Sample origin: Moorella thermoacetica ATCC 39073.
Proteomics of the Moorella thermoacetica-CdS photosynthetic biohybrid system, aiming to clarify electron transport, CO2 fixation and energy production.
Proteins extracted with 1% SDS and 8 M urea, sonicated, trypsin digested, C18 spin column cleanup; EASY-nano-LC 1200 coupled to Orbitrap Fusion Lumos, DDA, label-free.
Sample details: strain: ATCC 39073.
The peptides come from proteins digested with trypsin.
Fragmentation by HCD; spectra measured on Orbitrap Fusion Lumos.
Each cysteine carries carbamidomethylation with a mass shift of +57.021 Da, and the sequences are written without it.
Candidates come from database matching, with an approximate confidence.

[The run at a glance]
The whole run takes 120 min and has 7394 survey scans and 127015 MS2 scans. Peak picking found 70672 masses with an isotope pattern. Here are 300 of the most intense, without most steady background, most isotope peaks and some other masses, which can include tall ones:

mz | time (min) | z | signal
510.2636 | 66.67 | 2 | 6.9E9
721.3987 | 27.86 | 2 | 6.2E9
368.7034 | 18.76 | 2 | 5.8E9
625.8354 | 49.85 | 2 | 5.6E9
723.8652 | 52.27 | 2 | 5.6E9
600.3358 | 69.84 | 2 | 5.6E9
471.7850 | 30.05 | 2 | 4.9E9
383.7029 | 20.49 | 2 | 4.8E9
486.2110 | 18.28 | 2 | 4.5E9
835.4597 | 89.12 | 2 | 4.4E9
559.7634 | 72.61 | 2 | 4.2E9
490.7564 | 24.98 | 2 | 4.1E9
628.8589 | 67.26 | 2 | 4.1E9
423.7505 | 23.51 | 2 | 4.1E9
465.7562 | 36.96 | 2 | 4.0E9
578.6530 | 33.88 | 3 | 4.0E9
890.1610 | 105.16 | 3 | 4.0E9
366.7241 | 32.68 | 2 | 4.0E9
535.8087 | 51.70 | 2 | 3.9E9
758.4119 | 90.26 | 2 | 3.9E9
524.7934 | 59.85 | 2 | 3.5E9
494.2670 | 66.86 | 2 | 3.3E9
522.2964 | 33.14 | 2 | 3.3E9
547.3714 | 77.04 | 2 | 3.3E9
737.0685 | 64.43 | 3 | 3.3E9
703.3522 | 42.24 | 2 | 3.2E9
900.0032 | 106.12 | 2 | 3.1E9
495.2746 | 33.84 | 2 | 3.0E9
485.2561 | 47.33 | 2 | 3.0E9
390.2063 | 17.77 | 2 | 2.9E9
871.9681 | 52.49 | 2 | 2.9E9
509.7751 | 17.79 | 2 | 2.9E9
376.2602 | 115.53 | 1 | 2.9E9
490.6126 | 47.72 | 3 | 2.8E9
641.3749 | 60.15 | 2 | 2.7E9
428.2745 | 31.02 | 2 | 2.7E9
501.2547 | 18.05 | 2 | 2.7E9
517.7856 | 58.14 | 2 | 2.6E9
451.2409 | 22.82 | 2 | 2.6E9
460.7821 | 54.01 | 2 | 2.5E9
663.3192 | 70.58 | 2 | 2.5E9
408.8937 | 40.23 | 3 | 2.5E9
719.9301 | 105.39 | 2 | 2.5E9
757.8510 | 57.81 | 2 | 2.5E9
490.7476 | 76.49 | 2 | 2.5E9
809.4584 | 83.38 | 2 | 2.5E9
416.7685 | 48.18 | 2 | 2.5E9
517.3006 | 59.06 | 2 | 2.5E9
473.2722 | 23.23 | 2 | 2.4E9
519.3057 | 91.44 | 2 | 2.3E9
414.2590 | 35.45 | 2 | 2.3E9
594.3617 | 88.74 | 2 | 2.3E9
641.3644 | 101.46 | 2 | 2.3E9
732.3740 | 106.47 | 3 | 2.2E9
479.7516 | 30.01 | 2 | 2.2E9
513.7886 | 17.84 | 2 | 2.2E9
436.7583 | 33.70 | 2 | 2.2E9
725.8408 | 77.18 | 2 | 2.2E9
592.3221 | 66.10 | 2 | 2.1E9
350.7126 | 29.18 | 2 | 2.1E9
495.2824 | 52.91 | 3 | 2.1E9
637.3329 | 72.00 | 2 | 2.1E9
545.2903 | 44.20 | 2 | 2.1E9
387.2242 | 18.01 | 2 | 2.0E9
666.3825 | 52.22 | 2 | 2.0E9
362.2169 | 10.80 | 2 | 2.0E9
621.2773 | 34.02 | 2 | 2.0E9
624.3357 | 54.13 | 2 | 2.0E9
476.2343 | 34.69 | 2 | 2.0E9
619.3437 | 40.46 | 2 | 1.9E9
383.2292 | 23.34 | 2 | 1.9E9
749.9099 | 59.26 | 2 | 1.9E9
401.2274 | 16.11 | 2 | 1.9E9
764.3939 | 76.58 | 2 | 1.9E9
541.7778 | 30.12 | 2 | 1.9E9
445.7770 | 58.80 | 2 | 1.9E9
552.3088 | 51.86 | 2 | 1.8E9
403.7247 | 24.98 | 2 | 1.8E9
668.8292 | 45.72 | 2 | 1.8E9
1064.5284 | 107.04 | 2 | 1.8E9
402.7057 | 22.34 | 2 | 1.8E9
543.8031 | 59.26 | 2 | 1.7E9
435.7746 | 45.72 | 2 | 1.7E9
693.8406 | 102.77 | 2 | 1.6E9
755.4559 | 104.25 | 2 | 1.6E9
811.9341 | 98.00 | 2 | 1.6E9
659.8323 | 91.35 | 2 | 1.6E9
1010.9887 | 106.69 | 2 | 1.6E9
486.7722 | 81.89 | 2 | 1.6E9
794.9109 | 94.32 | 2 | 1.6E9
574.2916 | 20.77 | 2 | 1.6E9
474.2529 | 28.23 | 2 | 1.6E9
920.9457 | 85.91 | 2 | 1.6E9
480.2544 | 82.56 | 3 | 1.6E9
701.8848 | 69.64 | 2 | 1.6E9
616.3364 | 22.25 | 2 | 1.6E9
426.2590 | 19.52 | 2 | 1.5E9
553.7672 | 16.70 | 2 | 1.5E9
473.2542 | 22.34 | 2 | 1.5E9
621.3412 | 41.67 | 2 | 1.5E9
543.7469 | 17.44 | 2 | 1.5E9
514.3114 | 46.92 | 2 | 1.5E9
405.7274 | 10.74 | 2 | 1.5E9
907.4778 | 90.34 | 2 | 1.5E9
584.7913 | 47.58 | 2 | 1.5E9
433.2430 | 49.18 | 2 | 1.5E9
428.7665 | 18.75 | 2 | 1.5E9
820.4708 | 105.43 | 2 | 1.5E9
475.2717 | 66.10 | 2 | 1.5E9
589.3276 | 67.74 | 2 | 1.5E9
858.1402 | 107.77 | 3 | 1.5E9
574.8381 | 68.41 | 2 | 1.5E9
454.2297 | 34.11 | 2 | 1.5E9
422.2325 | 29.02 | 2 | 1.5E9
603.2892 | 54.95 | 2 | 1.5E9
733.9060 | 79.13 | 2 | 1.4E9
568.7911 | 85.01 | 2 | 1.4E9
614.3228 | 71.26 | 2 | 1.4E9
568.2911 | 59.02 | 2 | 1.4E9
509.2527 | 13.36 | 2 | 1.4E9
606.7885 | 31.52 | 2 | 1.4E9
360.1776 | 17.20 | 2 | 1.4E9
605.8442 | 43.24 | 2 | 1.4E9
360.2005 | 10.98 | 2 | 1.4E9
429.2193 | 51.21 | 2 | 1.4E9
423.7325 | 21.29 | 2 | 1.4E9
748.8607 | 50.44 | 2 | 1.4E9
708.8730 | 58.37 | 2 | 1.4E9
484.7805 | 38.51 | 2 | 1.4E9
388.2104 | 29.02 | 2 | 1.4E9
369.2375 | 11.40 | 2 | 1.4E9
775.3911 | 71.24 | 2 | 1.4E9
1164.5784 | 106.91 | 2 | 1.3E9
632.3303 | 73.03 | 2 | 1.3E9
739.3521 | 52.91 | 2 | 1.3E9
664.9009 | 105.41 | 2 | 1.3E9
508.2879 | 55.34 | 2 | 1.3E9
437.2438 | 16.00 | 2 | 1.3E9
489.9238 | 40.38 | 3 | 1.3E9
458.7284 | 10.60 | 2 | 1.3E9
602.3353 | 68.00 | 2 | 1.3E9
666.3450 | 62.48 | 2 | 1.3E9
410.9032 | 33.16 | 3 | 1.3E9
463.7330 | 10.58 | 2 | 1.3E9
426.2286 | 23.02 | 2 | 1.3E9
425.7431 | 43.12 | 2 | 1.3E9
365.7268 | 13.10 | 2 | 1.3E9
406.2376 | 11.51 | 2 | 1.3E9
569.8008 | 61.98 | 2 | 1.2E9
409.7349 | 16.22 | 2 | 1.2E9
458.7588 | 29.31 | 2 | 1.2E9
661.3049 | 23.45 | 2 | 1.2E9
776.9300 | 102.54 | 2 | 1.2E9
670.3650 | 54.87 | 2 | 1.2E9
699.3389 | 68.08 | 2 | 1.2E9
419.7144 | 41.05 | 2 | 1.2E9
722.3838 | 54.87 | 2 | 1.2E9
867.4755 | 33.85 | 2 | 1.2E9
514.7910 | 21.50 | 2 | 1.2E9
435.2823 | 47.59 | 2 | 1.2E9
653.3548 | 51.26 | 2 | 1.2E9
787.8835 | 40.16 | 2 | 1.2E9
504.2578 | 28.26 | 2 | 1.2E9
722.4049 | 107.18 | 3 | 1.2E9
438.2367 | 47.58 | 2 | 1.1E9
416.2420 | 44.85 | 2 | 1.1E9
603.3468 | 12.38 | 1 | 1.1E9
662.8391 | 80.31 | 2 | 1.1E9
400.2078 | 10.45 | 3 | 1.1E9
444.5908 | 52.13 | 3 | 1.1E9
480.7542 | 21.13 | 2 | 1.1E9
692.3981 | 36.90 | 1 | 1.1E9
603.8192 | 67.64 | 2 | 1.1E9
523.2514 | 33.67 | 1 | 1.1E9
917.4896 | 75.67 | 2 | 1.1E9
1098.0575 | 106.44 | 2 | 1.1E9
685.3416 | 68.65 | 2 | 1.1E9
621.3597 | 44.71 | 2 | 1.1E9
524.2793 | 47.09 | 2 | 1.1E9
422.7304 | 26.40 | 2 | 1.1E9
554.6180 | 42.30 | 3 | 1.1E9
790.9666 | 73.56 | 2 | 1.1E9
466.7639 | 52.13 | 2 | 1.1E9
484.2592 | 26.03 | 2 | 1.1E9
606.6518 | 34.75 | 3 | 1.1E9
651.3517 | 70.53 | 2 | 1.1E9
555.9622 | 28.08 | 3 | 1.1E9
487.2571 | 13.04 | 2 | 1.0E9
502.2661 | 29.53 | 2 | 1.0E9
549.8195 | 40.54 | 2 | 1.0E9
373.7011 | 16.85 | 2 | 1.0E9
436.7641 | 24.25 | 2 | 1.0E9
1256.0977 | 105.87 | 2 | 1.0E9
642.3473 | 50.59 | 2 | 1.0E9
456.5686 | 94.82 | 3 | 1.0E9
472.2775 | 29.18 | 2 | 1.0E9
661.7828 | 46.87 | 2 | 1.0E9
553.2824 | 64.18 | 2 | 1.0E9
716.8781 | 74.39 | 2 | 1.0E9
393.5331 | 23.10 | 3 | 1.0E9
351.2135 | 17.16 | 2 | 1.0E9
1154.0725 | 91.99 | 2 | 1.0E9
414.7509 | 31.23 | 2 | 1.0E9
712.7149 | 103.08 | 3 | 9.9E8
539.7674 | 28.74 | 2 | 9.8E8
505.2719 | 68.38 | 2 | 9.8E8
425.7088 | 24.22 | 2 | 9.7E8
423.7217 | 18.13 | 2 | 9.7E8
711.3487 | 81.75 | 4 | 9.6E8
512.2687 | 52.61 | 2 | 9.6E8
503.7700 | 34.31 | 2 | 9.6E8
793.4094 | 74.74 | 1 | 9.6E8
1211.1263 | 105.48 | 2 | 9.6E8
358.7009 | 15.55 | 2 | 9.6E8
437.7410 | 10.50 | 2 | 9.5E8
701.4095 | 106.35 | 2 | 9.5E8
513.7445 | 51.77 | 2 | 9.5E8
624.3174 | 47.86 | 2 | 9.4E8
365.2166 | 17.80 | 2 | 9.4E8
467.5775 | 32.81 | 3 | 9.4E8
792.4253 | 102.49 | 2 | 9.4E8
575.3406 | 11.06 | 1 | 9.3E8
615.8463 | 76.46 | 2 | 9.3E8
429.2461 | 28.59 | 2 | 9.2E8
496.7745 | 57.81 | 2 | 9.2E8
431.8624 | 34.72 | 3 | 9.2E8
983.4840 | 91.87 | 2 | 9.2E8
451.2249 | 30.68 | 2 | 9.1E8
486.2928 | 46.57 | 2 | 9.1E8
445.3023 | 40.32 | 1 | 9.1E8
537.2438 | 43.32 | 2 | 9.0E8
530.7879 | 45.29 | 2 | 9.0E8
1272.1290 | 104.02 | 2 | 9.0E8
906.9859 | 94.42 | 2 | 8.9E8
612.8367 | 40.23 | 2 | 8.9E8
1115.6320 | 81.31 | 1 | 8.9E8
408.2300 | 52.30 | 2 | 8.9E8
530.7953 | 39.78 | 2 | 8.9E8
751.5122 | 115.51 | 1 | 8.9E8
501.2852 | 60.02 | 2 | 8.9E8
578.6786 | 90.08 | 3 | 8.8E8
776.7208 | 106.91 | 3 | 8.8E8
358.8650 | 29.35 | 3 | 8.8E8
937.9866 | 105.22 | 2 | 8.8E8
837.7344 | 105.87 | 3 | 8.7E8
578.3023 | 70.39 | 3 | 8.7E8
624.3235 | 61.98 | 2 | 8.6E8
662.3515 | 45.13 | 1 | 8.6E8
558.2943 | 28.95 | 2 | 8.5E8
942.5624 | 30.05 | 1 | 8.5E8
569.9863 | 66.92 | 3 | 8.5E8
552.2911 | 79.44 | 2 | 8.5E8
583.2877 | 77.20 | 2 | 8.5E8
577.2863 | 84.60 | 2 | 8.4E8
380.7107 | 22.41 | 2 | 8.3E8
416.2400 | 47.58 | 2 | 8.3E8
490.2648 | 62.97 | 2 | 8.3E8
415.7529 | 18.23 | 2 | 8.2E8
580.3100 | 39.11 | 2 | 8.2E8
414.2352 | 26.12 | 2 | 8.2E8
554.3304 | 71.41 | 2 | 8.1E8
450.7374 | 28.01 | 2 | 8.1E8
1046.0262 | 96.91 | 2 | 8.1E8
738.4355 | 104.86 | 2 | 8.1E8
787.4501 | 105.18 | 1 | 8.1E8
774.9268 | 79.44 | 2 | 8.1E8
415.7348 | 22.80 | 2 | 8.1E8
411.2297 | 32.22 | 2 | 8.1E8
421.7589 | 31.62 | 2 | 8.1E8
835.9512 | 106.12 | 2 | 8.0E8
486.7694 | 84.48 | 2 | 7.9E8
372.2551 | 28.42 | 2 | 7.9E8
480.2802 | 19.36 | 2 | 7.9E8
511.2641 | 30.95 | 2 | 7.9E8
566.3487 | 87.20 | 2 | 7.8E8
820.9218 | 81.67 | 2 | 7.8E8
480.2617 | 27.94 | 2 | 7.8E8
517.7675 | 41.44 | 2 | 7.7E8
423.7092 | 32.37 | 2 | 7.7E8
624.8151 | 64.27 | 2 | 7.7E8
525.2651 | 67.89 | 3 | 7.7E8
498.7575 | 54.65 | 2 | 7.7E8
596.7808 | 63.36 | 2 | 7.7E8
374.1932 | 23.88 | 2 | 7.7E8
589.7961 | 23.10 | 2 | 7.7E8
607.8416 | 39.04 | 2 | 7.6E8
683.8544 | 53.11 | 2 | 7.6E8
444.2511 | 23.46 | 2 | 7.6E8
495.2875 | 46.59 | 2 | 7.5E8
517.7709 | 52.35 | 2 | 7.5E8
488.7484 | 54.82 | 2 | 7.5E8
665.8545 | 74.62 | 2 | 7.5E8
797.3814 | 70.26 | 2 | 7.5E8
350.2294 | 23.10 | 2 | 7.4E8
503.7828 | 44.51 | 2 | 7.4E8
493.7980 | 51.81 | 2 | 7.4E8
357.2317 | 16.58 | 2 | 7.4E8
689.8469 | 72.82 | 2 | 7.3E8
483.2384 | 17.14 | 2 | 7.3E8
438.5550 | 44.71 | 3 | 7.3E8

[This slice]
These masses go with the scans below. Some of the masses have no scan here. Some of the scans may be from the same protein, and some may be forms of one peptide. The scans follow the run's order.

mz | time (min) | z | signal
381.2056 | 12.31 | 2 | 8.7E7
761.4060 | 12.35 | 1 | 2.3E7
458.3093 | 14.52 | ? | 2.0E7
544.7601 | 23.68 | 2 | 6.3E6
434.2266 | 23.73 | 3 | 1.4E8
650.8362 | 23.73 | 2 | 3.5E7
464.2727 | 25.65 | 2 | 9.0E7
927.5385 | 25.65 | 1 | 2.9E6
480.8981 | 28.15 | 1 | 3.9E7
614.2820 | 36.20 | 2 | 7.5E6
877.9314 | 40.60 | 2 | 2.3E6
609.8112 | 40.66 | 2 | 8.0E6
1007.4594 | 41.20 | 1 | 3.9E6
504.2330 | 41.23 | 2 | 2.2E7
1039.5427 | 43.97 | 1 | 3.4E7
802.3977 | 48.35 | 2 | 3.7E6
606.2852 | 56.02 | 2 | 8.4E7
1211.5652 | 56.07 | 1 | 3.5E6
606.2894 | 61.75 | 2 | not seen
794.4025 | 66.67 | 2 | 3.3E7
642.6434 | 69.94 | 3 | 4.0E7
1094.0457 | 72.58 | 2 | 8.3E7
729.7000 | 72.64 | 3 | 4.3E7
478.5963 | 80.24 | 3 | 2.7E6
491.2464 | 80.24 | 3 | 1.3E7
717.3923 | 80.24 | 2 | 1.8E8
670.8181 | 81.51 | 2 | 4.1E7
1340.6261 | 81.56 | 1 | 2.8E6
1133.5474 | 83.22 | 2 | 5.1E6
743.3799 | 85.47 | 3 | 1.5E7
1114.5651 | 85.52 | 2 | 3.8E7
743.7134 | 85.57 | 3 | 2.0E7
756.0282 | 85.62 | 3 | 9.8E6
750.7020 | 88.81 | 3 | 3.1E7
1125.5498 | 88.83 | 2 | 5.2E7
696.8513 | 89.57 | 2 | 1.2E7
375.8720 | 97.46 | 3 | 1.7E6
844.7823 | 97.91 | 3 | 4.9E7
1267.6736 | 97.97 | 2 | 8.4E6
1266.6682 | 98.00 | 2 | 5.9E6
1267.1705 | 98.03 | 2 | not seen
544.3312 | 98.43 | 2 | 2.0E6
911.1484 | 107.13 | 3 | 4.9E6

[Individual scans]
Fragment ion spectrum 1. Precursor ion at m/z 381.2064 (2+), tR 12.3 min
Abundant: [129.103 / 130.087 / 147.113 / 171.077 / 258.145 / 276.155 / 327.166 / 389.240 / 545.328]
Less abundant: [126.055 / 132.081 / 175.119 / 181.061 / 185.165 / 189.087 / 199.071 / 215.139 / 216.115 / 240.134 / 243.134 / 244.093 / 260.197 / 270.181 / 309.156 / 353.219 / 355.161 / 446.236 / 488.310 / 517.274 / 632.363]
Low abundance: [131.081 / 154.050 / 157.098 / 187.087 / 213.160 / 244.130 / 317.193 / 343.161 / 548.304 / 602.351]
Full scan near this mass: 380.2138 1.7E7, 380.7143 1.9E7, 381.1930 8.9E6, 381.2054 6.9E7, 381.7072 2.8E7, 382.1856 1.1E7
Annotated peaks:
y1: 147.113
y2: 276.155
y3: 389.240
y4: 488.310
y5: 545.328
y6: 632.363
y1-H2O: 129.103
y1-NH3: 130.087
y2-H2O: 258.145
b2-H2O: 199.071
b4-H2O: 355.161
a2: 189.087
internal GV: 157.098
internal VL-CO: 185.165
internal VL: 213.160
internal LE-CO: 215.139
internal LE: 243.134
internal SGV: 244.130
internal GVL: 270.181
ID: ESGVLEK
Assignment confidence: 99%

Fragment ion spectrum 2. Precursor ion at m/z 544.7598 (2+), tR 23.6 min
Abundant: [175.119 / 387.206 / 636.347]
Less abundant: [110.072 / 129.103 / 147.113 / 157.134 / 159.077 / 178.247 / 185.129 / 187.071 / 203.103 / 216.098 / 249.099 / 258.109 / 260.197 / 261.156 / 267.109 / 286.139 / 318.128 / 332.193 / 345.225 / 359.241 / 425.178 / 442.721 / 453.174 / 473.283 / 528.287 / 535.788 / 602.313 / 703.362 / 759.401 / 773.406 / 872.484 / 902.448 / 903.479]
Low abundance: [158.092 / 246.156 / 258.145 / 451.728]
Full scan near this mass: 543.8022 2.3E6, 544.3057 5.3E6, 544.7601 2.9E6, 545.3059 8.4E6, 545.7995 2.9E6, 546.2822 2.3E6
Annotated peaks:
y1: 175.119
y2: 246.156
y3: 345.225
y4: 473.283
y5: 636.347
y6: 773.406
y6++: 387.206
y7: 902.448
y7++: 451.728
b2: 187.071
b4: 453.174
y1-NH3: 158.092
y7-H2O++: 442.721
a2: 159.077
a4: 425.178
internal EH-H2O: 249.099
internal EH: 267.109
imm(H): 110.072
ID: GEEHYQVAR
Assignment confidence: 99%

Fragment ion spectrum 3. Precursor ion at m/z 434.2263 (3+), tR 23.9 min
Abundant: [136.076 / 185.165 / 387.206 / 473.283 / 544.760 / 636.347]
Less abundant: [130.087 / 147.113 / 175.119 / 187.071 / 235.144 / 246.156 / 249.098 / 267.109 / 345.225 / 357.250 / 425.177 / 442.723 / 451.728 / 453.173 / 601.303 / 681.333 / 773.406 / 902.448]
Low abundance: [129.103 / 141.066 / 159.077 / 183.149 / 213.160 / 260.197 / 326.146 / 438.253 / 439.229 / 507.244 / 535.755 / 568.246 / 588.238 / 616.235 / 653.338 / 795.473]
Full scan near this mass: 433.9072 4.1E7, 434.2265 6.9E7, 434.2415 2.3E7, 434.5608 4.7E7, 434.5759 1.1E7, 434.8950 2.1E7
Compared with scan 2, this peptide measures about 212.15 Da heavier. Shared peaks include that scan's y2, y3, y4, y5, y6, y6++, y7 and y7++.
Annotated peaks:
y1: 175.119
y2: 246.156
y3: 345.225
y4: 473.283
y5: 636.347
y6: 773.406
y6++: 387.206
y7: 902.448
y7++: 451.728
y9++: 544.760
y10++: 601.303
b2: 213.160
y7-H2O++: 442.723
y8-H2O++: 507.244
y9-H2O++: 535.755
a2: 185.165
internal GE-CO: 159.077
internal GE: 187.071
internal EH-H2O: 249.098
internal EH: 267.109
internal GEEH: 453.173
imm(Y): 136.076
ID: VLGEEHYQVAR
Assignment confidence: 99%

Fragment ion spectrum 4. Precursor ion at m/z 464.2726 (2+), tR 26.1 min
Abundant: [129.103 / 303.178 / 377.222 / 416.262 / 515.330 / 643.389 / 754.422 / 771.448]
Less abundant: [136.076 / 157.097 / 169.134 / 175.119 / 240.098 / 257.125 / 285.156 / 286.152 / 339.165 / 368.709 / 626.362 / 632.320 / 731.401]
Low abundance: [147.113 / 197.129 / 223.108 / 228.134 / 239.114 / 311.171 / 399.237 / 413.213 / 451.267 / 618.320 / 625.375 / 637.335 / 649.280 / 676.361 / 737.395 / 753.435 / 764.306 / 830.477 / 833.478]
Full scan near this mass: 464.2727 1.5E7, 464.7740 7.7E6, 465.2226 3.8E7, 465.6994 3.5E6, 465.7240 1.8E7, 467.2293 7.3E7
Annotated peaks:
y1: 175.119
y2: 303.178
y3: 416.262
y4: 515.330
y5: 643.389
y6: 771.448
b2: 157.097
b3: 285.156
b4: 413.213
y2-NH3: 286.152
y3-NH3: 399.237
y5-NH3: 626.362
y6-NH3: 754.422
a2: 129.103
internal VQ: 228.134
internal QQ: 257.125
ID: GVQQVLQR
Assignment confidence: 99%

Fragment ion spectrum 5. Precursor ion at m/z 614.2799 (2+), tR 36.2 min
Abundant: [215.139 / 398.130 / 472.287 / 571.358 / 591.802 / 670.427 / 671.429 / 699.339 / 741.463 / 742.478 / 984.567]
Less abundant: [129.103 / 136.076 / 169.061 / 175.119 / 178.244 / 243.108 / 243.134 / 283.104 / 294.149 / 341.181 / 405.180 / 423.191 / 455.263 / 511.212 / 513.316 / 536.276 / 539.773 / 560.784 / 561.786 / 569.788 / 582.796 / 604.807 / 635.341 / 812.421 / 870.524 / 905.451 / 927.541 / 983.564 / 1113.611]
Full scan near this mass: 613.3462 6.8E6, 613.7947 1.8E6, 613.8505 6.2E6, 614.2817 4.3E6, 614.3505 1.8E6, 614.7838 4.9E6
Annotated peaks:
y2: 294.149
y3: 423.191
y4: 536.276
y5: 699.339
y6: 812.421
y1-H2O: 129.103
y3-H2O: 405.180
y5-CH4SO: 635.341
b2-H2O: 169.061
b3-H2O: 283.104
b4-H2O: 398.130
b5-H2O: 511.212
imm(Y): 136.076
ID: EGNDLYLEM[Oxidation]K
Assignment confidence: 99%
Probably mixed in: LEGGQAVVPTVR/2 at m/z 613.35, with y1 175.119, b2 243.134, y4 472.287, y5 571.358, y6 670.427, y7 741.463, y10 983.564

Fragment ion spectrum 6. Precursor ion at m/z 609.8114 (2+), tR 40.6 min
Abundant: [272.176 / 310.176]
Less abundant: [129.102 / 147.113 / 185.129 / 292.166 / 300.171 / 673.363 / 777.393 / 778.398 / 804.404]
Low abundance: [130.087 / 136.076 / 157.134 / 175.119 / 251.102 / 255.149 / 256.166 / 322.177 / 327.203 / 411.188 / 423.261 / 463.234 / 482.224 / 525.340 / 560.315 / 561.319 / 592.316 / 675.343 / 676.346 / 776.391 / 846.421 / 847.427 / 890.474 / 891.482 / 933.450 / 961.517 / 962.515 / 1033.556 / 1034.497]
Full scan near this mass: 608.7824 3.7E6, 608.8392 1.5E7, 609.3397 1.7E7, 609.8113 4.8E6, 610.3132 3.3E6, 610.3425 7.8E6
Annotated peaks:
y1: 175.119
y6: 673.363
y7: 804.404
y8: 933.450
y9: 1034.497
b2: 185.129
a2: 157.134
ID: LATEMGALQER
Assignment confidence: 90%

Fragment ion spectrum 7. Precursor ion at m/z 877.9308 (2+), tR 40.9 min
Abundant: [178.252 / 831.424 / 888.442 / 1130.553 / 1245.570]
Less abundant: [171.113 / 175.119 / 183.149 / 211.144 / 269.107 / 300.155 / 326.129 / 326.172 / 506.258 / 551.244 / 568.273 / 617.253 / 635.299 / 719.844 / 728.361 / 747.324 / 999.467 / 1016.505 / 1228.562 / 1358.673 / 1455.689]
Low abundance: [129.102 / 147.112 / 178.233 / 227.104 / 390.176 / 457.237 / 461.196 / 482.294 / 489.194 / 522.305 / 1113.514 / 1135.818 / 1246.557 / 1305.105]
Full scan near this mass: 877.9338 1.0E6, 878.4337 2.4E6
Annotated peaks:
y1: 175.119
y4: 506.258
y5: 635.299
y7: 831.424
y8: 888.442
y9: 1016.505
y10: 1130.553
y11: 1245.570
y12: 1358.673
y13: 1455.689
y13++: 728.361
b2: 171.113
b3: 300.155
y9-NH3: 999.467
y10-NH3: 1113.514
y11-NH3: 1228.562
y13-NH3++: 719.844
internal PI-CO: 183.149
internal PI: 211.144
internal EP: 227.104
internal PID: 326.172
internal PIDNQ: 568.273
ID: LGEPIDNQGPVETTER
Assignment confidence: 99%

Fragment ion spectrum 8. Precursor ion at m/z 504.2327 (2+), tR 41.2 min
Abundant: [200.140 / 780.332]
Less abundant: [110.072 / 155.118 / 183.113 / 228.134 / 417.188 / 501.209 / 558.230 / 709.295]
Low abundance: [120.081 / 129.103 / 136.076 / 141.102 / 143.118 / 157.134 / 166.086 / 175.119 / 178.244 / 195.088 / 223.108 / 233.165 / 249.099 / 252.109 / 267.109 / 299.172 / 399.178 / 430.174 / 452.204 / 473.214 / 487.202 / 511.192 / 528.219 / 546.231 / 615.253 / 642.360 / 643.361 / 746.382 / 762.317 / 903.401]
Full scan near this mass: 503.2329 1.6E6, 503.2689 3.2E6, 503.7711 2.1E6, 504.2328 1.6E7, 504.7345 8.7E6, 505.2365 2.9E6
Annotated peaks:
y1: 166.086
y2: 223.108
y4: 417.188
y5: 546.231
y6: 709.295
y7: 780.332
b2: 228.134
b3: 299.172
y4-H2O: 399.178
y5-H2O: 528.219
y7-H2O: 762.317
a2: 200.140
internal HG: 195.088
internal EH-H2O: 249.099
internal HGG: 252.109
internal EH: 267.109
internal YEH: 430.174
internal AYEH: 501.209
imm(H): 110.072
imm(F): 120.081
imm(Y): 136.076
ID: NIAYEHGGF
Assignment confidence: 99%

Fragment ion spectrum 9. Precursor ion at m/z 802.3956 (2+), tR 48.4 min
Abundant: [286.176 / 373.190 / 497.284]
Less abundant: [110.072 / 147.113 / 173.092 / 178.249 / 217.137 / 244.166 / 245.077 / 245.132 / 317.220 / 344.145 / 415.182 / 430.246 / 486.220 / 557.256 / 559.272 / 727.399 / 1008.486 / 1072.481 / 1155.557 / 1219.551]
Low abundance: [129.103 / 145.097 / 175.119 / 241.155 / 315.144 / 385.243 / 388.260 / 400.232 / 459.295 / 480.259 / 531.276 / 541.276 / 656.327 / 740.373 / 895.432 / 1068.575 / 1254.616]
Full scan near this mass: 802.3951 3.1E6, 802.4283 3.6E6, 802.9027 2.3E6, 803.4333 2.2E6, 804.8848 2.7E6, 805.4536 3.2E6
Annotated peaks:
y1: 175.119
y4: 400.232
y5: 497.284
y7: 740.373
y10: 1072.481
y11: 1219.551
b2: 173.092
b3: 286.176
b4: 385.243
y5-NH3: 480.259
y10-CH4SO: 1008.486
y11-CH4SO: 1155.557
y12-CH4SO: 1254.616
a2: 145.097
ID: TALVFGQM[Oxidation]NEPPGAR
Assignment confidence: 99%

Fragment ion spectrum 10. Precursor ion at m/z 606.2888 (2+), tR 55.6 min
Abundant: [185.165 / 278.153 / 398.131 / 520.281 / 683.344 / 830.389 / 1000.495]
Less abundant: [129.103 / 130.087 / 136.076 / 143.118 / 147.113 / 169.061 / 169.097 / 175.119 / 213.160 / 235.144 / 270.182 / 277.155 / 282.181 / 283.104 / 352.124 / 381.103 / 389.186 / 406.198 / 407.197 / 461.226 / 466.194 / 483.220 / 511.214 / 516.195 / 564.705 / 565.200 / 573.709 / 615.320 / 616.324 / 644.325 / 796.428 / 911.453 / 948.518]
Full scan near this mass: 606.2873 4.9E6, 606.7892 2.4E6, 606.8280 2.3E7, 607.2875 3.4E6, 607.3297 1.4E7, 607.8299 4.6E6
Against scan 5, the neutral mass is about 15.98 Da lighter. Shifted by that mass: scan 5's y4 to 520.281, y5 to 683.344, y6 to 796.428.
Annotated peaks:
y1: 147.113
y2: 278.153
y3: 407.197
y4: 520.281
y5: 683.344
y6: 796.428
y7: 911.453
y1-H2O: 129.103
y1-NH3: 130.087
y3-H2O: 389.186
b2-H2O: 169.061
b3-H2O: 283.104
b4-H2O: 398.131
b5-H2O: 511.214
internal LY: 277.155
internal YLE: 406.198
imm(Y): 136.076
ID: EGNDLYLEMK
Assignment confidence: 90%
Probably mixed in: LVGLGEGPDDLK/2 at m/z 606.83, with b2 213.160, b3 270.182, y6 644.325, y8 830.389, y10 1000.495

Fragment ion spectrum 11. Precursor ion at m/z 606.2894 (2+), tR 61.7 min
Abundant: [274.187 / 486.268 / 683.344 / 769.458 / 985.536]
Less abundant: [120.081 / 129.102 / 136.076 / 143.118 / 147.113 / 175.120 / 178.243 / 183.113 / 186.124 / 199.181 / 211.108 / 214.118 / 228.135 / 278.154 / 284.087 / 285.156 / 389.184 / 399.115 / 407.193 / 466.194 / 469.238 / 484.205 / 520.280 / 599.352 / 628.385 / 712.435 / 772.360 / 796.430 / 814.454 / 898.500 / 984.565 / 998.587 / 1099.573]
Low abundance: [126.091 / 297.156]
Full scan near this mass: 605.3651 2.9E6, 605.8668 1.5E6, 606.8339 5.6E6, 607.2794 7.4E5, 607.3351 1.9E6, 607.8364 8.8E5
Same precursor as scan 10, but 6 min later. Recurring here: that scan's y1, y2, y3, y4, y5 and y6.
Annotated peaks:
y1: 147.113
y2: 278.154
y3: 407.193
y4: 520.280
y5: 683.344
y6: 796.430
y1-H2O: 129.102
y3-H2O: 389.184
b3-NH3: 284.087
b4-NH3: 399.115
imm(Y): 136.076
ID: EGNDLYLEMK
Assignment confidence: 90%
Probably mixed in: INSEGLIPDVR/2 at m/z 606.83, with y1 175.120, b2 228.135, y2 274.187, y4 486.268, y5 599.352, y6 712.435, y7 769.458, y8 898.500, y9 985.536, y10 1099.573

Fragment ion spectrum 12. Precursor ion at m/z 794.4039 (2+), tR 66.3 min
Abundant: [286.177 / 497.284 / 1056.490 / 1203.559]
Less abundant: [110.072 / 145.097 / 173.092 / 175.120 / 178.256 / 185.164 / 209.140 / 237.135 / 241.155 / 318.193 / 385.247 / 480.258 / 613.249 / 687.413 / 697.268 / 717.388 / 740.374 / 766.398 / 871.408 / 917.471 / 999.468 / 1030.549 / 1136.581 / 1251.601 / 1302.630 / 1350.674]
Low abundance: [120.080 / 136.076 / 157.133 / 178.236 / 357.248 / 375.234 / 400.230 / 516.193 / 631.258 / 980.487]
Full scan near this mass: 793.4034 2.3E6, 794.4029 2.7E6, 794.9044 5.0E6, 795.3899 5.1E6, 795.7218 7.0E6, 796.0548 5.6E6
Relative to scan 9, the neutral mass is about 15.98 Da lighter. The peaks in common include that scan's b2, b3, b4, y1, y4, y5 and y7. Shifted by that mass: scan 9's y10 to 1056.490, y11 to 1203.559.
Annotated peaks:
y1: 175.120
y4: 400.230
y5: 497.284
y7: 740.374
y8: 871.408
y9: 999.468
y10: 1056.490
y11: 1203.559
y12: 1302.630
b2: 173.092
b3: 286.177
b4: 385.247
b7: 717.388
y5-NH3: 480.258
a2: 145.097
a4: 357.248
imm(F): 120.080
ID: TALVFGQMNEPPGAR
Assignment confidence: 99%

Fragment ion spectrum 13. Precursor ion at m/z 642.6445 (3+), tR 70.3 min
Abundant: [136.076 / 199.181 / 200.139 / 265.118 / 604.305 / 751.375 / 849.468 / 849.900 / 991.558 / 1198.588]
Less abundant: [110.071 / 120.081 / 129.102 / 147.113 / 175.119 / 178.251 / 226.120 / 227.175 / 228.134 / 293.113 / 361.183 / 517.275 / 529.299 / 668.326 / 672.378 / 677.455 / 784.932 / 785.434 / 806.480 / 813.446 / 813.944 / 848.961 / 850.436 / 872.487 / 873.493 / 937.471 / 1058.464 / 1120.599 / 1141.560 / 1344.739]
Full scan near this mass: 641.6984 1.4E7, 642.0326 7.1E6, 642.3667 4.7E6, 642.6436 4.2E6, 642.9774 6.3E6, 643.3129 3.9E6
Annotated peaks:
y1: 175.119
y3: 361.183
y5: 517.275
y6: 604.305
y7: 751.375
y8: 850.436
y9: 937.471
y11: 1141.560
y12: 1198.588
y13++: 668.326
y16++: 849.900
b2: 228.134
b10-H2O: 1058.464
a2: 200.139
internal YE-CO: 265.118
internal YE: 293.113
imm(H): 110.071
imm(F): 120.081
imm(Y): 136.076
ID: NIAYEHGGFSVFSGVGER
Assignment confidence: 99%

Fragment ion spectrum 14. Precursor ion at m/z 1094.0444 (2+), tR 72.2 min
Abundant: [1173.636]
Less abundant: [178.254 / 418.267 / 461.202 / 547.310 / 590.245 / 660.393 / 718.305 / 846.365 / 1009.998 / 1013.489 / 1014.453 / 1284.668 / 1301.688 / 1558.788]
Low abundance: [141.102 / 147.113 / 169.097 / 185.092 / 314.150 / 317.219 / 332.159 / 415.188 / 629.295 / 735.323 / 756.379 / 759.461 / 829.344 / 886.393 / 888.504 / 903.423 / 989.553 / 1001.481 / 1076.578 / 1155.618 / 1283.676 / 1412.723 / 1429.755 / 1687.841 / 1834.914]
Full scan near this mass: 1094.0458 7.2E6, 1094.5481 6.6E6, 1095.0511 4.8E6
Annotated peaks:
y1: 147.113
y3: 317.219
y4: 418.267
y5: 547.310
y6: 660.393
y7: 759.461
y8: 888.504
y9: 989.553
y10: 1076.578
y11: 1173.636
y12: 1301.688
y13: 1429.755
y14: 1558.788
y15: 1687.841
y16: 1834.914
y18++: 1009.998
b2: 169.097
b6: 629.295
b8: 886.393
b9: 1014.453
y11-H2O: 1155.618
y12-H2O: 1283.676
y12-NH3: 1284.668
y13-NH3: 1412.723
y18-NH3++: 1001.481
a2: 141.102
internal PS: 185.092
internal PSF-H2O: 314.150
internal PSF: 332.159
internal PSFE: 461.202
internal PSFEE: 590.245
internal PSFEEQ: 718.305
ID: PAPSFEEQQPSTEVLETGIK
Assignment confidence: 99%

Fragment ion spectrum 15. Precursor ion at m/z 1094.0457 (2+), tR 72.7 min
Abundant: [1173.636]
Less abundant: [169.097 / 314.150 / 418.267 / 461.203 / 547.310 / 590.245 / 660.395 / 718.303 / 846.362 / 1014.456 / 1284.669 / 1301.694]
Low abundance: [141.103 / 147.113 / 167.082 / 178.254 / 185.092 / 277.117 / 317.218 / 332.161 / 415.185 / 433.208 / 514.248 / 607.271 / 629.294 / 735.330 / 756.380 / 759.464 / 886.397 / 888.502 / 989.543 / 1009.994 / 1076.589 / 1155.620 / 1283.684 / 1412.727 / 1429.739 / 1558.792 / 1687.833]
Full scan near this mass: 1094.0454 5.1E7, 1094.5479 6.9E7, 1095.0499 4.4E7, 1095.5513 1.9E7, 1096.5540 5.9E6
The same precursor as scan 14 and at about the same time. The peaks in common include scan 14's y9, y10, y11, y12, y13, y14, y15 and y18++.
Annotated peaks:
y1: 147.113
y3: 317.218
y4: 418.267
y5: 547.310
y6: 660.395
y7: 759.464
y8: 888.502
y9: 989.543
y10: 1076.589
y11: 1173.636
y12: 1301.694
y13: 1429.739
y14: 1558.792
y15: 1687.833
y18++: 1009.994
b2: 169.097
b6: 629.294
b8: 886.397
b9: 1014.456
y11-H2O: 1155.620
y12-H2O: 1283.684
y12-NH3: 1284.669
y13-NH3: 1412.727
a2: 141.103
internal PS-H2O: 167.082
internal PS: 185.092
internal FE: 277.117
internal PSF-H2O: 314.150
internal PSF: 332.161
internal PSTE: 415.185
internal PSFE: 461.203
internal PSTEV: 514.248
internal PSFEE: 590.245
internal PSFEEQ: 718.303
ID: PAPSFEEQQPSTEVLETGIK
Assignment confidence: 99%

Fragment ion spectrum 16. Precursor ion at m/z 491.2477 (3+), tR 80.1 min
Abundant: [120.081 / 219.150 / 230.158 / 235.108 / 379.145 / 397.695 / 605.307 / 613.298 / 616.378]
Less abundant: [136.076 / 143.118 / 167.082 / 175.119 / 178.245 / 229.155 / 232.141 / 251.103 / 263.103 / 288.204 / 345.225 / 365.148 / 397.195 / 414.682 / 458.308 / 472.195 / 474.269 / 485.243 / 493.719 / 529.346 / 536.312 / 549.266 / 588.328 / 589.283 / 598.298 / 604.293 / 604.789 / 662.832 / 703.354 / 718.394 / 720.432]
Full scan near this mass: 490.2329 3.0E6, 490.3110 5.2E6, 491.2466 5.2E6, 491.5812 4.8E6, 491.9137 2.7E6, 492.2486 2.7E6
Annotated peaks:
y1: 175.119
y2: 232.141
y3: 345.225
y4: 458.308
y5: 529.346
y6: 616.378
y9++: 485.243
y11++: 549.266
y12++: 613.298
y13++: 662.832
y12-H2O++: 604.293
y12-NH3++: 604.789
a2: 219.150
imm(F): 120.081
ID: FVQAGSEVSALLGR with a potassium ion in place of a proton (+37.956 Da) (unlocalised)
Assignment confidence: 90%

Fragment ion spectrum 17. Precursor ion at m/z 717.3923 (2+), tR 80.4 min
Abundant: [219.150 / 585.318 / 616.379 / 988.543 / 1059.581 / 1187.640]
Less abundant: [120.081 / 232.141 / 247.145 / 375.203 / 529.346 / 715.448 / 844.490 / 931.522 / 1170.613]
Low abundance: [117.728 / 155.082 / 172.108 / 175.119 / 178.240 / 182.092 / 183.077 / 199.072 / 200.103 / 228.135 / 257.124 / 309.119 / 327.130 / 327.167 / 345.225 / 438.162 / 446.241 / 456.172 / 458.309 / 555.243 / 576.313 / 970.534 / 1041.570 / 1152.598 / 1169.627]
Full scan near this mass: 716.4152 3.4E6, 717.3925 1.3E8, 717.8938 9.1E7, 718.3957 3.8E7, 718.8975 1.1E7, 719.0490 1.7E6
Relative to scan 16, this peptide measures about 37.95 Da lighter. Shared peaks include that scan's y1, y2, y3, y4, y5 and y6.
Annotated peaks:
y1: 175.119
y2: 232.141
y3: 345.225
y4: 458.309
y5: 529.346
y6: 616.379
y7: 715.448
y8: 844.490
y9: 931.522
y10: 988.543
y11: 1059.581
y12: 1187.640
b2: 247.145
b3: 375.203
b4: 446.241
y10-H2O: 970.534
y11-H2O: 1041.570
y12-H2O: 1169.627
y12-NH3: 1170.613
y12-H2O++: 585.318
a2: 219.150
internal QA-CO: 172.108
internal QA: 200.103
internal VQ: 228.135
internal QAG: 257.124
imm(F): 120.081
ID: FVQAGSEVSALLGR
Assignment confidence: 99%

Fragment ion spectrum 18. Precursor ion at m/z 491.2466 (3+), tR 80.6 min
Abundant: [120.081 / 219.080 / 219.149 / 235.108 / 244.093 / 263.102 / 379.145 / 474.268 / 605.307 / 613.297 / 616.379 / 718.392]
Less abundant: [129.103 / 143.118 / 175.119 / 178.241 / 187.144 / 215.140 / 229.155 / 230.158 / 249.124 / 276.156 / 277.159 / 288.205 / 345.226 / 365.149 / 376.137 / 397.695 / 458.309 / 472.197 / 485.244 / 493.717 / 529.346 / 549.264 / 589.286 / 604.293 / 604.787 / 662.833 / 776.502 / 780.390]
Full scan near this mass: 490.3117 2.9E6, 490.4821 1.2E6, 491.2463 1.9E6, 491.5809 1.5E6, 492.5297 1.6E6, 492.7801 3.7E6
Relative to scan 17, this peptide measures about 37.95 Da heavier. The peaks in common include that scan's y1, y3, y4, y5 and y6.
Annotated peaks:
y1: 175.119
y3: 345.226
y4: 458.309
y5: 529.346
y6: 616.379
y9++: 485.244
y11++: 549.264
y12++: 613.297
y13++: 662.833
y12-H2O++: 604.293
y12-NH3++: 604.787
a2: 219.149
imm(F): 120.081
ID: FVQAGSEVSALLGR and a calcium ion in place of two protons (+37.947 Da), position not fixed by the fragments
Assignment confidence: 90%

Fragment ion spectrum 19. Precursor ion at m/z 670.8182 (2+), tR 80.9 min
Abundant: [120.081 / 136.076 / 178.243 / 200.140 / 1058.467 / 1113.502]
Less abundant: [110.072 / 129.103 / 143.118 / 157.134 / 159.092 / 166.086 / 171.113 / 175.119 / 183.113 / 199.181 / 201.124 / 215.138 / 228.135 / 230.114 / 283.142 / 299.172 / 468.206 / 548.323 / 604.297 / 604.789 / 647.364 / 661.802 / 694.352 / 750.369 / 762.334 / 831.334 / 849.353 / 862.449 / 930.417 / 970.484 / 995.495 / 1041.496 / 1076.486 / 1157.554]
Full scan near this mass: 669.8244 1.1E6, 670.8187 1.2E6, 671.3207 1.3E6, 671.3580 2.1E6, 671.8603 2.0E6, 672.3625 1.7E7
Against scan 8, this peptide measures about 333.17 Da heavier. The peaks in common include that scan's b2, b3 and y1. Moved by the same mass: that scan's y7 to 1113.502 (y10 here).
Annotated peaks:
y1: 166.086
y10: 1113.502
b2: 228.135
b3: 299.172
b10: 1076.486
y11-H2O++: 604.789
b10-H2O: 1058.467
a2: 200.140
imm(H): 110.072
imm(F): 120.081
imm(Y): 136.076
ID: NIAYEHGGFSVF
Assignment confidence: 80%

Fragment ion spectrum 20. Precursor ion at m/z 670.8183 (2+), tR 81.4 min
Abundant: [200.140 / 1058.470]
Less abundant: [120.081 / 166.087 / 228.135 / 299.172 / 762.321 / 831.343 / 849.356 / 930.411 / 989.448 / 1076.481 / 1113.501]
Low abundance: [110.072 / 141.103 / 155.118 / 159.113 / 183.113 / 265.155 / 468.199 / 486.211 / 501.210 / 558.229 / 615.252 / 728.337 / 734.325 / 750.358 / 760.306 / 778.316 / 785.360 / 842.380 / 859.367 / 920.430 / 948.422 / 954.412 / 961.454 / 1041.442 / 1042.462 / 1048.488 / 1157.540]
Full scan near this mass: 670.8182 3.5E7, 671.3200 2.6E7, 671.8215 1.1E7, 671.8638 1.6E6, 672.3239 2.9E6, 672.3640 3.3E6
Relative to scan 8, the neutral mass is about 333.17 Da heavier. Recurring here: scan 8's b2, b3 and y1. Moved by the same mass: scan 8's y4 to 750.358 (y7 here), y6 to 1042.462 (y9 here), y7 to 1113.501 (y10 here).
Annotated peaks:
y1: 166.087
y2: 265.155
y7: 750.358
y9: 1042.462
y10: 1113.501
b2: 228.135
b3: 299.172
b6: 728.337
b7: 785.360
b8: 842.380
b9: 989.448
b10: 1076.481
b10-H2O: 1058.470
b11-H2O: 1157.540
a2: 200.140
a9: 961.454
a10: 1048.488
internal AYEH: 501.210
imm(H): 110.072
imm(F): 120.081
ID: NIAYEHGGFSVF
Assignment confidence: 99%

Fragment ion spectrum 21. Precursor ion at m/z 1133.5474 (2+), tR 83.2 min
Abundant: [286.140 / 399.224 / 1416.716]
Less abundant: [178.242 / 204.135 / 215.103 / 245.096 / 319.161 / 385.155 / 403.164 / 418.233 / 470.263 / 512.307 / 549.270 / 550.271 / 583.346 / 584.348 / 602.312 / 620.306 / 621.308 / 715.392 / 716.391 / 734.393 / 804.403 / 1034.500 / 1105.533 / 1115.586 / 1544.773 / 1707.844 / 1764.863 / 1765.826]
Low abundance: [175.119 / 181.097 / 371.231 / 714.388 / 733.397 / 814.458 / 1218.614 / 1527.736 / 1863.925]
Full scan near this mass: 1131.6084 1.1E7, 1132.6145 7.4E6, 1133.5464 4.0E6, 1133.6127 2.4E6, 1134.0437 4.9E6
Against scan 6, the neutral mass is about 1047.47 Da heavier. The peaks in common include scan 6's y1, y7 and y9.
Annotated peaks:
y1: 175.119
y7: 804.403
y9: 1034.500
y10: 1105.533
y11: 1218.614
y13: 1416.716
y14: 1544.773
y15: 1707.844
y16: 1764.863
y17: 1863.925
b2: 245.096
b4: 403.164
y14-NH3: 1527.736
b2-CH4SO: 181.097
b4-H2O: 385.155
ID: M[Oxidation]PSAVGYQPTLATEMGALQER
Assignment confidence: 99%

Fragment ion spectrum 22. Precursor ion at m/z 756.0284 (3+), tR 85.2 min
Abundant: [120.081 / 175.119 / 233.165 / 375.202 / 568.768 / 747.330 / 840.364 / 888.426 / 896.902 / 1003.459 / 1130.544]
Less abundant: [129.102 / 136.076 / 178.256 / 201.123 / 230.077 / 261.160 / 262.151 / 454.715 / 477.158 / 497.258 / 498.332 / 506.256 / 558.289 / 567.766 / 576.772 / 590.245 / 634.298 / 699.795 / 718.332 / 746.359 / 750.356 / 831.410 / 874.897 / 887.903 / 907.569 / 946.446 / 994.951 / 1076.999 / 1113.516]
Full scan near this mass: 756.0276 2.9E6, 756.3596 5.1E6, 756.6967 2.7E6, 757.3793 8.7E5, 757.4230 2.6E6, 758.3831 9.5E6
Relative to scan 7, this peptide measures about 511.22 Da heavier. The peaks in common include that scan's y1, y4, y7 and y10.
Annotated peaks:
y1: 175.119
y4: 506.256
y7: 831.410
y10: 1130.544
y15++: 840.364
y16++: 896.902
y17++: 946.446
y18++: 1003.459
y19++: 1076.999
y19+++: 718.332
b2: 261.160
b3: 375.202
y10-NH3: 1113.516
y16-H2O++: 887.903
y18-NH3++: 994.951
a2: 233.165
precursor-NH3+++: 750.356
internal DN: 230.077
imm(F): 120.081
ID: LFNVLGEPIDNQGPVETTER and a calcium ion in place of two protons (+37.947 Da), position not fixed by the fragments
Assignment confidence: 90%

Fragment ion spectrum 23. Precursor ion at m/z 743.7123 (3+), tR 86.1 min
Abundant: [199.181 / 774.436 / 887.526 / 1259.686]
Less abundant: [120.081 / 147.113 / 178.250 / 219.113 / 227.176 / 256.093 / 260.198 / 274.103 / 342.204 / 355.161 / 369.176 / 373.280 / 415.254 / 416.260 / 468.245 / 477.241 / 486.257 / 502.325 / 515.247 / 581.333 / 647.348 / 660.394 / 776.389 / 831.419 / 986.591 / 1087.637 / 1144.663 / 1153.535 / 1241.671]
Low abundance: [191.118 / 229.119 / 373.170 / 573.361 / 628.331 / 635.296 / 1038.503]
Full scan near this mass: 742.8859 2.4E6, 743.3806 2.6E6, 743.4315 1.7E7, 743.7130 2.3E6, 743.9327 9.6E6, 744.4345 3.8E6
Annotated peaks:
y5: 635.296
y7: 831.419
imm(F): 120.081
ID: LFNVLGEPIDNQGPVETTER via the M+1 peak
Assignment confidence: 55%
Other candidates: DGTLQGPNIAATREM[Oxidation]ARGGGLK (confidence 15%)
The evidence is split between these peptides.

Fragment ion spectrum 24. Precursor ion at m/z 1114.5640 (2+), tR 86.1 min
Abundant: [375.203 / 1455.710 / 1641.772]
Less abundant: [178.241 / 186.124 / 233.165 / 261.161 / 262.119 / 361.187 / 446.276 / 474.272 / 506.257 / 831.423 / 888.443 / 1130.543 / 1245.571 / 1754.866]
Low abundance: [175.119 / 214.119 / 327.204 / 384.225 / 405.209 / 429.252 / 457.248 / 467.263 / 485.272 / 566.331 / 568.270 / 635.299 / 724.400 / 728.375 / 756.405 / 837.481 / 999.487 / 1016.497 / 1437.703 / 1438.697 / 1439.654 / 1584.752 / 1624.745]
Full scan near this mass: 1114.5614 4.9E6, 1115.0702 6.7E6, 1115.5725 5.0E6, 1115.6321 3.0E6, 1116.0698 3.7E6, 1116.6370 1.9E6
Relative to scan 22, the neutral mass is about 37.95 Da lighter. The peaks in common include that scan's b2, b3, y1, y4, y7 and y10.
Annotated peaks:
y1: 175.119
y3: 405.209
y4: 506.257
y5: 635.299
y7: 831.423
y8: 888.443
y9: 1016.497
y10: 1130.543
y11: 1245.571
y13: 1455.710
y14: 1584.752
y15: 1641.772
y16: 1754.866
b2: 261.161
b3: 375.203
b4: 474.272
y13-H2O: 1437.703
y15-NH3: 1624.745
b4-NH3: 457.248
a2: 233.165
a4: 446.276
internal NV-CO: 186.124
internal NV: 214.119
internal FN: 262.119
internal NVL: 327.204
internal FNV: 361.187
internal NVLG: 384.225
internal PIDNQ: 568.270
y13-H2O 13C: 1438.697
ID: LFNVLGEPIDNQGPVETTER
Assignment confidence: 99%

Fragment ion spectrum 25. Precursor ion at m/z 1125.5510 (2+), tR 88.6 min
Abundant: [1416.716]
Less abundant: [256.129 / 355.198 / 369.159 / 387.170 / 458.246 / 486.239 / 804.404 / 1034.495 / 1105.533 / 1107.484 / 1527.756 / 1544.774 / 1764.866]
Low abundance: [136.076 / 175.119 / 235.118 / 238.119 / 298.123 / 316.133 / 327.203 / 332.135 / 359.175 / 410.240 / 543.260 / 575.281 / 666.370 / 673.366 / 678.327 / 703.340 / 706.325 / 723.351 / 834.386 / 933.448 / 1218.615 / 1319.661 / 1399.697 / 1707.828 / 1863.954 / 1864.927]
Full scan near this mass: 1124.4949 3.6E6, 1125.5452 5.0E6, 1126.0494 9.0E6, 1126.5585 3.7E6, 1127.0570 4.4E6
Against scan 21, this peptide measures about 15.99 Da lighter. Shared peaks include that scan's y7, y9, y10, y11, y13, y14, y15 and y16. Shifted by that mass: scan 21's b4 to 387.170.
Annotated peaks:
y1: 175.119
y6: 673.366
y7: 804.404
y8: 933.448
y9: 1034.495
y10: 1105.533
y11: 1218.615
y12: 1319.661
y13: 1416.716
y14: 1544.774
y15: 1707.828
y16: 1764.866
b3: 316.133
b4: 387.170
b5: 486.239
b6: 543.260
b7: 706.325
b8: 834.386
y13-NH3: 1399.697
y14-NH3: 1527.756
b3-H2O: 298.123
b4-H2O: 369.159
a4: 359.175
a5: 458.246
a7: 678.327
internal PSA-H2O: 238.119
internal PSA: 256.129
internal PSAV: 355.198
internal PSAVGY: 575.281
imm(Y): 136.076
ID: MPSAVGYQPTLATEMGALQER
Assignment confidence: 99%

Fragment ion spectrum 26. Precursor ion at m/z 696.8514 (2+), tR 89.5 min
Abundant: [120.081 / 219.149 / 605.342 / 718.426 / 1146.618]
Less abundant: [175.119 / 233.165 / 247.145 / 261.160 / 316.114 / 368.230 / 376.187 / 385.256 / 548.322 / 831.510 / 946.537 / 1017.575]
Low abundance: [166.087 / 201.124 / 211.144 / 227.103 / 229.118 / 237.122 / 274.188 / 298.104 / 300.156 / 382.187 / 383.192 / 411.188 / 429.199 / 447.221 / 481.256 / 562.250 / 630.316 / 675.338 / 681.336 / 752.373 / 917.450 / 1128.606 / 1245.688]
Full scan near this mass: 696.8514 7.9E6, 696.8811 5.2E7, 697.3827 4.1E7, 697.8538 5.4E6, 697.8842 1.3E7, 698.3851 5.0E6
Annotated peaks:
y1: 166.087
y2: 237.122
y8: 917.450
b2: 261.160
a2: 233.165
imm(F): 120.081
ID: FLSQPFHVAEAF
Assignment confidence: 30%

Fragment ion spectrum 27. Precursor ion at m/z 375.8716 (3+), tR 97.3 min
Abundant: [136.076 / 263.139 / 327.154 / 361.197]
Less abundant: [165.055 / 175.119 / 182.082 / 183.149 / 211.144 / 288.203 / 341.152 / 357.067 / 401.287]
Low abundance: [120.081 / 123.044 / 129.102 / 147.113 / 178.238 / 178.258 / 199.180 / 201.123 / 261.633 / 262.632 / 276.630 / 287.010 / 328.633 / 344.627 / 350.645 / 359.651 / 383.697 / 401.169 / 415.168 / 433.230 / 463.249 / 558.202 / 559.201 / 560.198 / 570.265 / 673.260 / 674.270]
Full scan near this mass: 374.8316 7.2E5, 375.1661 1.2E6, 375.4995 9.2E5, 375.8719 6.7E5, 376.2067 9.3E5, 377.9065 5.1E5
Annotated peaks:
y1: 175.119
y2: 288.203
y3: 401.287
y7++: 463.249
b2: 201.123
ID: TVLIMELIR + a calcium ion in place of two protons (+37.947 Da) (site open)
Assignment confidence: 90%

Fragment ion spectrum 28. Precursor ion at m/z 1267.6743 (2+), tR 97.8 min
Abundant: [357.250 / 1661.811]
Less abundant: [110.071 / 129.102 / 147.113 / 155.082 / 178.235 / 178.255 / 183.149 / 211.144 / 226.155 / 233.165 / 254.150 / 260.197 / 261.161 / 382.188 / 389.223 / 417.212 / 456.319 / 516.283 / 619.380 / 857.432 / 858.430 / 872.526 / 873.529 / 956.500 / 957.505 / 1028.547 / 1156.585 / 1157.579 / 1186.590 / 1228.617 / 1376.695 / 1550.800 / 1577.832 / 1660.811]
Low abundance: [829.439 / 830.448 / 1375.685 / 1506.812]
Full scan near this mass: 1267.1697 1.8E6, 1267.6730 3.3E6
Annotated peaks:
y1: 147.113
y2: 260.197
y3: 357.250
y4: 456.319
y5: 619.380
y8: 872.526
b2: 261.161
b7: 857.432
b8: 956.500
b10: 1156.585
b15: 1660.811
y1-H2O: 129.102
a2: 233.165
a7: 829.439
internal PGV: 254.150
internal PFH: 382.188
internal PGVY: 417.212
internal PGVYV: 516.283
imm(H): 110.071
a7 13C: 830.448
b7 13C: 858.430
y8 13C: 873.529
b8 13C: 957.505
b10 13C: 1157.579
b15 13C: 1661.811
ID: FLSQPFHVAEAFTGQPGVYVPLK via the M+2 peak
Assignment confidence: 90%

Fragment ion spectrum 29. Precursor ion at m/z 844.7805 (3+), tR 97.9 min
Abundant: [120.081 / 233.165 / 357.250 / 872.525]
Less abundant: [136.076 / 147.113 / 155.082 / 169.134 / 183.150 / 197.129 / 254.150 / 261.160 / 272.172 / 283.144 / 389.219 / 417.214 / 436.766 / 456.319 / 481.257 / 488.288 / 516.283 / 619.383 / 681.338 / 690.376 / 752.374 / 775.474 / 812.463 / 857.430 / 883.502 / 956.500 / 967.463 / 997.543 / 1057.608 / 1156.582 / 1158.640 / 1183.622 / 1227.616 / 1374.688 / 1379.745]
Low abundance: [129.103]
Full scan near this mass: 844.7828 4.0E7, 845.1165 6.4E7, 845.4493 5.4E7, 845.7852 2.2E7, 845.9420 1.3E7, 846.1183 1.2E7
Annotated peaks:
y1: 147.113
y3: 357.250
y4: 456.319
y5: 619.383
y7: 775.474
y8: 872.525
y8++: 436.766
y10: 1057.608
b2: 261.160
b7: 857.430
b8: 956.500
b10: 1156.582
b11: 1227.616
b12: 1374.688
y1-H2O: 129.103
a2: 233.165
internal PG: 155.082
internal VP-CO: 169.134
internal VP: 197.129
internal PGV: 254.150
internal PGVY: 417.214
internal PFHV: 481.257
internal PGVYV: 516.283
internal PFHVAE: 681.338
imm(F): 120.081
imm(Y): 136.076
ID: FLSQPFHVAEAFTGQPGVYVPLK
Assignment confidence: 99%
Probably mixed in: YFPVWNAQGELLPR/2 at m/z 845.44, with y2 272.172, y7 812.463, y8 883.502, y9 997.543, y10 1183.622, y12 1379.745

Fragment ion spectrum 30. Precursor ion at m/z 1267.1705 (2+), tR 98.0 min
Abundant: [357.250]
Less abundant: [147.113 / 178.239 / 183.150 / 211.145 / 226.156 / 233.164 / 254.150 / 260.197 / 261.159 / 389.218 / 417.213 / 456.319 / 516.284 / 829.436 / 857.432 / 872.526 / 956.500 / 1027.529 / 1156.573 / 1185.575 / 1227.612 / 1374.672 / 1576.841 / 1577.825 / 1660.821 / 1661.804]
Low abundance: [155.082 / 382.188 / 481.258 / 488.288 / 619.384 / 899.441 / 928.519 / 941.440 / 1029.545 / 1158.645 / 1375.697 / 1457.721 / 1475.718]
Annotated peaks:
y1: 147.113
y2: 260.197
y3: 357.250
y4: 456.319
y5: 619.384
y8: 872.526
y11: 1158.645
y15: 1576.841
b2: 261.159
b7: 857.432
b8: 956.500
b9: 1027.529
b10: 1156.573
b11: 1227.612
b12: 1374.672
b13: 1475.718
b15: 1660.821
b13-H2O: 1457.721
b17-NH3++: 899.441
a2: 233.164
a7: 829.436
internal PG: 155.082
internal PL-CO: 183.150
internal PL: 211.145
internal PGV: 254.150
internal PFH: 382.188
internal PGVY: 417.213
internal PFHV: 481.258
internal PGVYV: 516.284
ID: FLSQPFHVAEAFTGQPGVYVPLK via the M+1 peak
Assignment confidence: 98%

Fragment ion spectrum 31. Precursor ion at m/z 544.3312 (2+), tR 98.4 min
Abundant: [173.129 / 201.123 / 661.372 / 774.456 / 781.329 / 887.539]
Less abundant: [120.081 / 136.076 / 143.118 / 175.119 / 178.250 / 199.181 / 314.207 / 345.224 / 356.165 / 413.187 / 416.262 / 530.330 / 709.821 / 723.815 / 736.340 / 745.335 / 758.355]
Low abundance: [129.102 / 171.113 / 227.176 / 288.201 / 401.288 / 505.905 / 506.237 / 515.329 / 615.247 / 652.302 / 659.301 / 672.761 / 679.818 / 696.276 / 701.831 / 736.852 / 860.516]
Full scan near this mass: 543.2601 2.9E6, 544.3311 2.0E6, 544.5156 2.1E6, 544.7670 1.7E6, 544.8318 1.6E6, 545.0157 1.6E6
Against scan 27, this peptide measures about 37.95 Da lighter. The peaks in common include that scan's b2, y1, y2 and y3.
Annotated peaks:
y1: 175.119
y2: 288.201
y3: 401.288
y4: 530.330
y5: 661.372
y6: 774.456
y7: 887.539
b2: 201.123
b3: 314.207
a2: 173.129
internal LI-CO: 199.181
internal LI: 227.176
ID: TVLIMELIR
Assignment confidence: 99%

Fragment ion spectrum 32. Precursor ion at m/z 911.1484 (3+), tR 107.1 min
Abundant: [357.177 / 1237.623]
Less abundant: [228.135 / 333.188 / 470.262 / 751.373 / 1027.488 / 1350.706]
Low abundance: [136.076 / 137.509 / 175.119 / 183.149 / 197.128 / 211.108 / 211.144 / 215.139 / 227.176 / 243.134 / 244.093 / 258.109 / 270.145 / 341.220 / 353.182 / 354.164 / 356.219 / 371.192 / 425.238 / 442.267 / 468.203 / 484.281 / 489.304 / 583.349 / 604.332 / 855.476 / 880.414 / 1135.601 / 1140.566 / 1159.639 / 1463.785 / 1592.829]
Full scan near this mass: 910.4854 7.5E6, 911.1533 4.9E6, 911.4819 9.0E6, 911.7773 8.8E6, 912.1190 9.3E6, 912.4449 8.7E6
Annotated peaks:
y1: 175.119
y10: 1159.639
b2: 243.134
b3: 371.192
b3-H2O: 353.182
b3-NH3: 354.164
b4-H2O: 468.203
a2: 215.139
ID: ELQDIIAILGM[Oxidation]DELSEEDKLIVAR via the M+2 peak
Assignment confidence: 60%

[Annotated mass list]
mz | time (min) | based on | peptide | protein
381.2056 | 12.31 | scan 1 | ESGVLEK | atpD
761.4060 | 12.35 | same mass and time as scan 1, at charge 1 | ESGVLEK | atpD
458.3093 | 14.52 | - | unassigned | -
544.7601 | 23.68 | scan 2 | GEEHYQVAR | atpD
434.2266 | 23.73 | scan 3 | VLGEEHYQVAR | atpD
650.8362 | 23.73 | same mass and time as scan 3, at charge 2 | VLGEEHYQVAR | atpD
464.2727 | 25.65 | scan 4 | GVQQVLQR | atpD
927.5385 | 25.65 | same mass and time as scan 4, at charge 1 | GVQQVLQR | atpD
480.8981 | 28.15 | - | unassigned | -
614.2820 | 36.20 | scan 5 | EGNDLYLEM[Oxidation]K | atpD
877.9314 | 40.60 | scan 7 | LGEPIDNQGPVETTER | atpD
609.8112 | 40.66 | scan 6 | LATEMGALQER | atpD
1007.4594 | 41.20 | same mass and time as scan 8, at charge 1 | NIAYEHGGF | atpD
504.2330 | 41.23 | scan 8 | NIAYEHGGF | atpD
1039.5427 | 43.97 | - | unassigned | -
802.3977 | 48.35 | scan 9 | TALVFGQM[Oxidation]NEPPGAR | atpD
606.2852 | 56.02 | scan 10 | EGNDLYLEMK | atpD
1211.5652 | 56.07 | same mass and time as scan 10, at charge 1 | EGNDLYLEMK | atpD
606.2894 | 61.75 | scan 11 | EGNDLYLEMK | atpD
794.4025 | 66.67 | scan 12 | TALVFGQMNEPPGAR | atpD
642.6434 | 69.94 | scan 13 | NIAYEHGGFSVFSGVGER | atpD
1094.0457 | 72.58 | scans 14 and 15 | PAPSFEEQQPSTEVLETGIK | atpD
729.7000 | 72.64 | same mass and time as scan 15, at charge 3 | PAPSFEEQQPSTEVLETGIK | atpD
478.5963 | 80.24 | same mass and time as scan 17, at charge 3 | FVQAGSEVSALLGR | atpD
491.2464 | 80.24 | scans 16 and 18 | FVQAGSEVSALLGR + a potassium ion in place of a proton (+37.956 Da) (site open) | atpD
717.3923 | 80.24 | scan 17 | FVQAGSEVSALLGR | atpD
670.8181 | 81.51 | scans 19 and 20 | NIAYEHGGFSVF | atpD
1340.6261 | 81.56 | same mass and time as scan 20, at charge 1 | NIAYEHGGFSVF | atpD
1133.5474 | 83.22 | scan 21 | M[Oxidation]PSAVGYQPTLATEMGALQER | atpD
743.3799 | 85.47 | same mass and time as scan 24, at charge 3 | LFNVLGEPIDNQGPVETTER | atpD
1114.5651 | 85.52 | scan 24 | LFNVLGEPIDNQGPVETTER | atpD
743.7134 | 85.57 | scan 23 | LFNVLGEPIDNQGPVETTER via the M+1 peak (uncertain) | atpD, if the peptide is right
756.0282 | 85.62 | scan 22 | LFNVLGEPIDNQGPVETTER with a calcium ion in place of two protons (+37.947 Da); the site is not settled | atpD
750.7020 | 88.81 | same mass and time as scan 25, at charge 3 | MPSAVGYQPTLATEMGALQER | atpD
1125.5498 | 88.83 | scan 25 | MPSAVGYQPTLATEMGALQER | atpD
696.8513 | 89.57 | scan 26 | FLSQPFHVAEAF (only a guess) | atpD, if the peptide is right
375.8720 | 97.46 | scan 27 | TVLIMELIR with a calcium ion in place of two protons (+37.947 Da); the site is not settled | atpD
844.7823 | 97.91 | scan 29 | FLSQPFHVAEAFTGQPGVYVPLK | atpD
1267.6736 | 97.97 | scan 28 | FLSQPFHVAEAFTGQPGVYVPLK via the M+2 peak | atpD
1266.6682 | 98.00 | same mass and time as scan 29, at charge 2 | FLSQPFHVAEAFTGQPGVYVPLK | atpD
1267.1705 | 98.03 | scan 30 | FLSQPFHVAEAFTGQPGVYVPLK via the M+1 peak | atpD
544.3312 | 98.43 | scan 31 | TVLIMELIR | atpD
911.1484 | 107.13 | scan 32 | ELQDIIAILGM[Oxidation]DELSEEDKLIVAR via the M+2 peak (uncertain) | atpD, if the peptide is right

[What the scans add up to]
- Scans 1, 2, 3, 4, 5, 6, 7, 8, 9, 10, 11, 12, 13, 14, 15, 16, 17, 18, 20, 21, 22, 24, 25, 27, 28, 29, 30 and 31: 17 peptides of ATP synthase subunit beta (atpD, Q2RFX9). These scans cover residues 88-107, 113-132, 157-183, 186-217, 249-283, 350-368 and 401-423 of its 462 residues. Scans 19, 23, 26 and 32 may belong here too.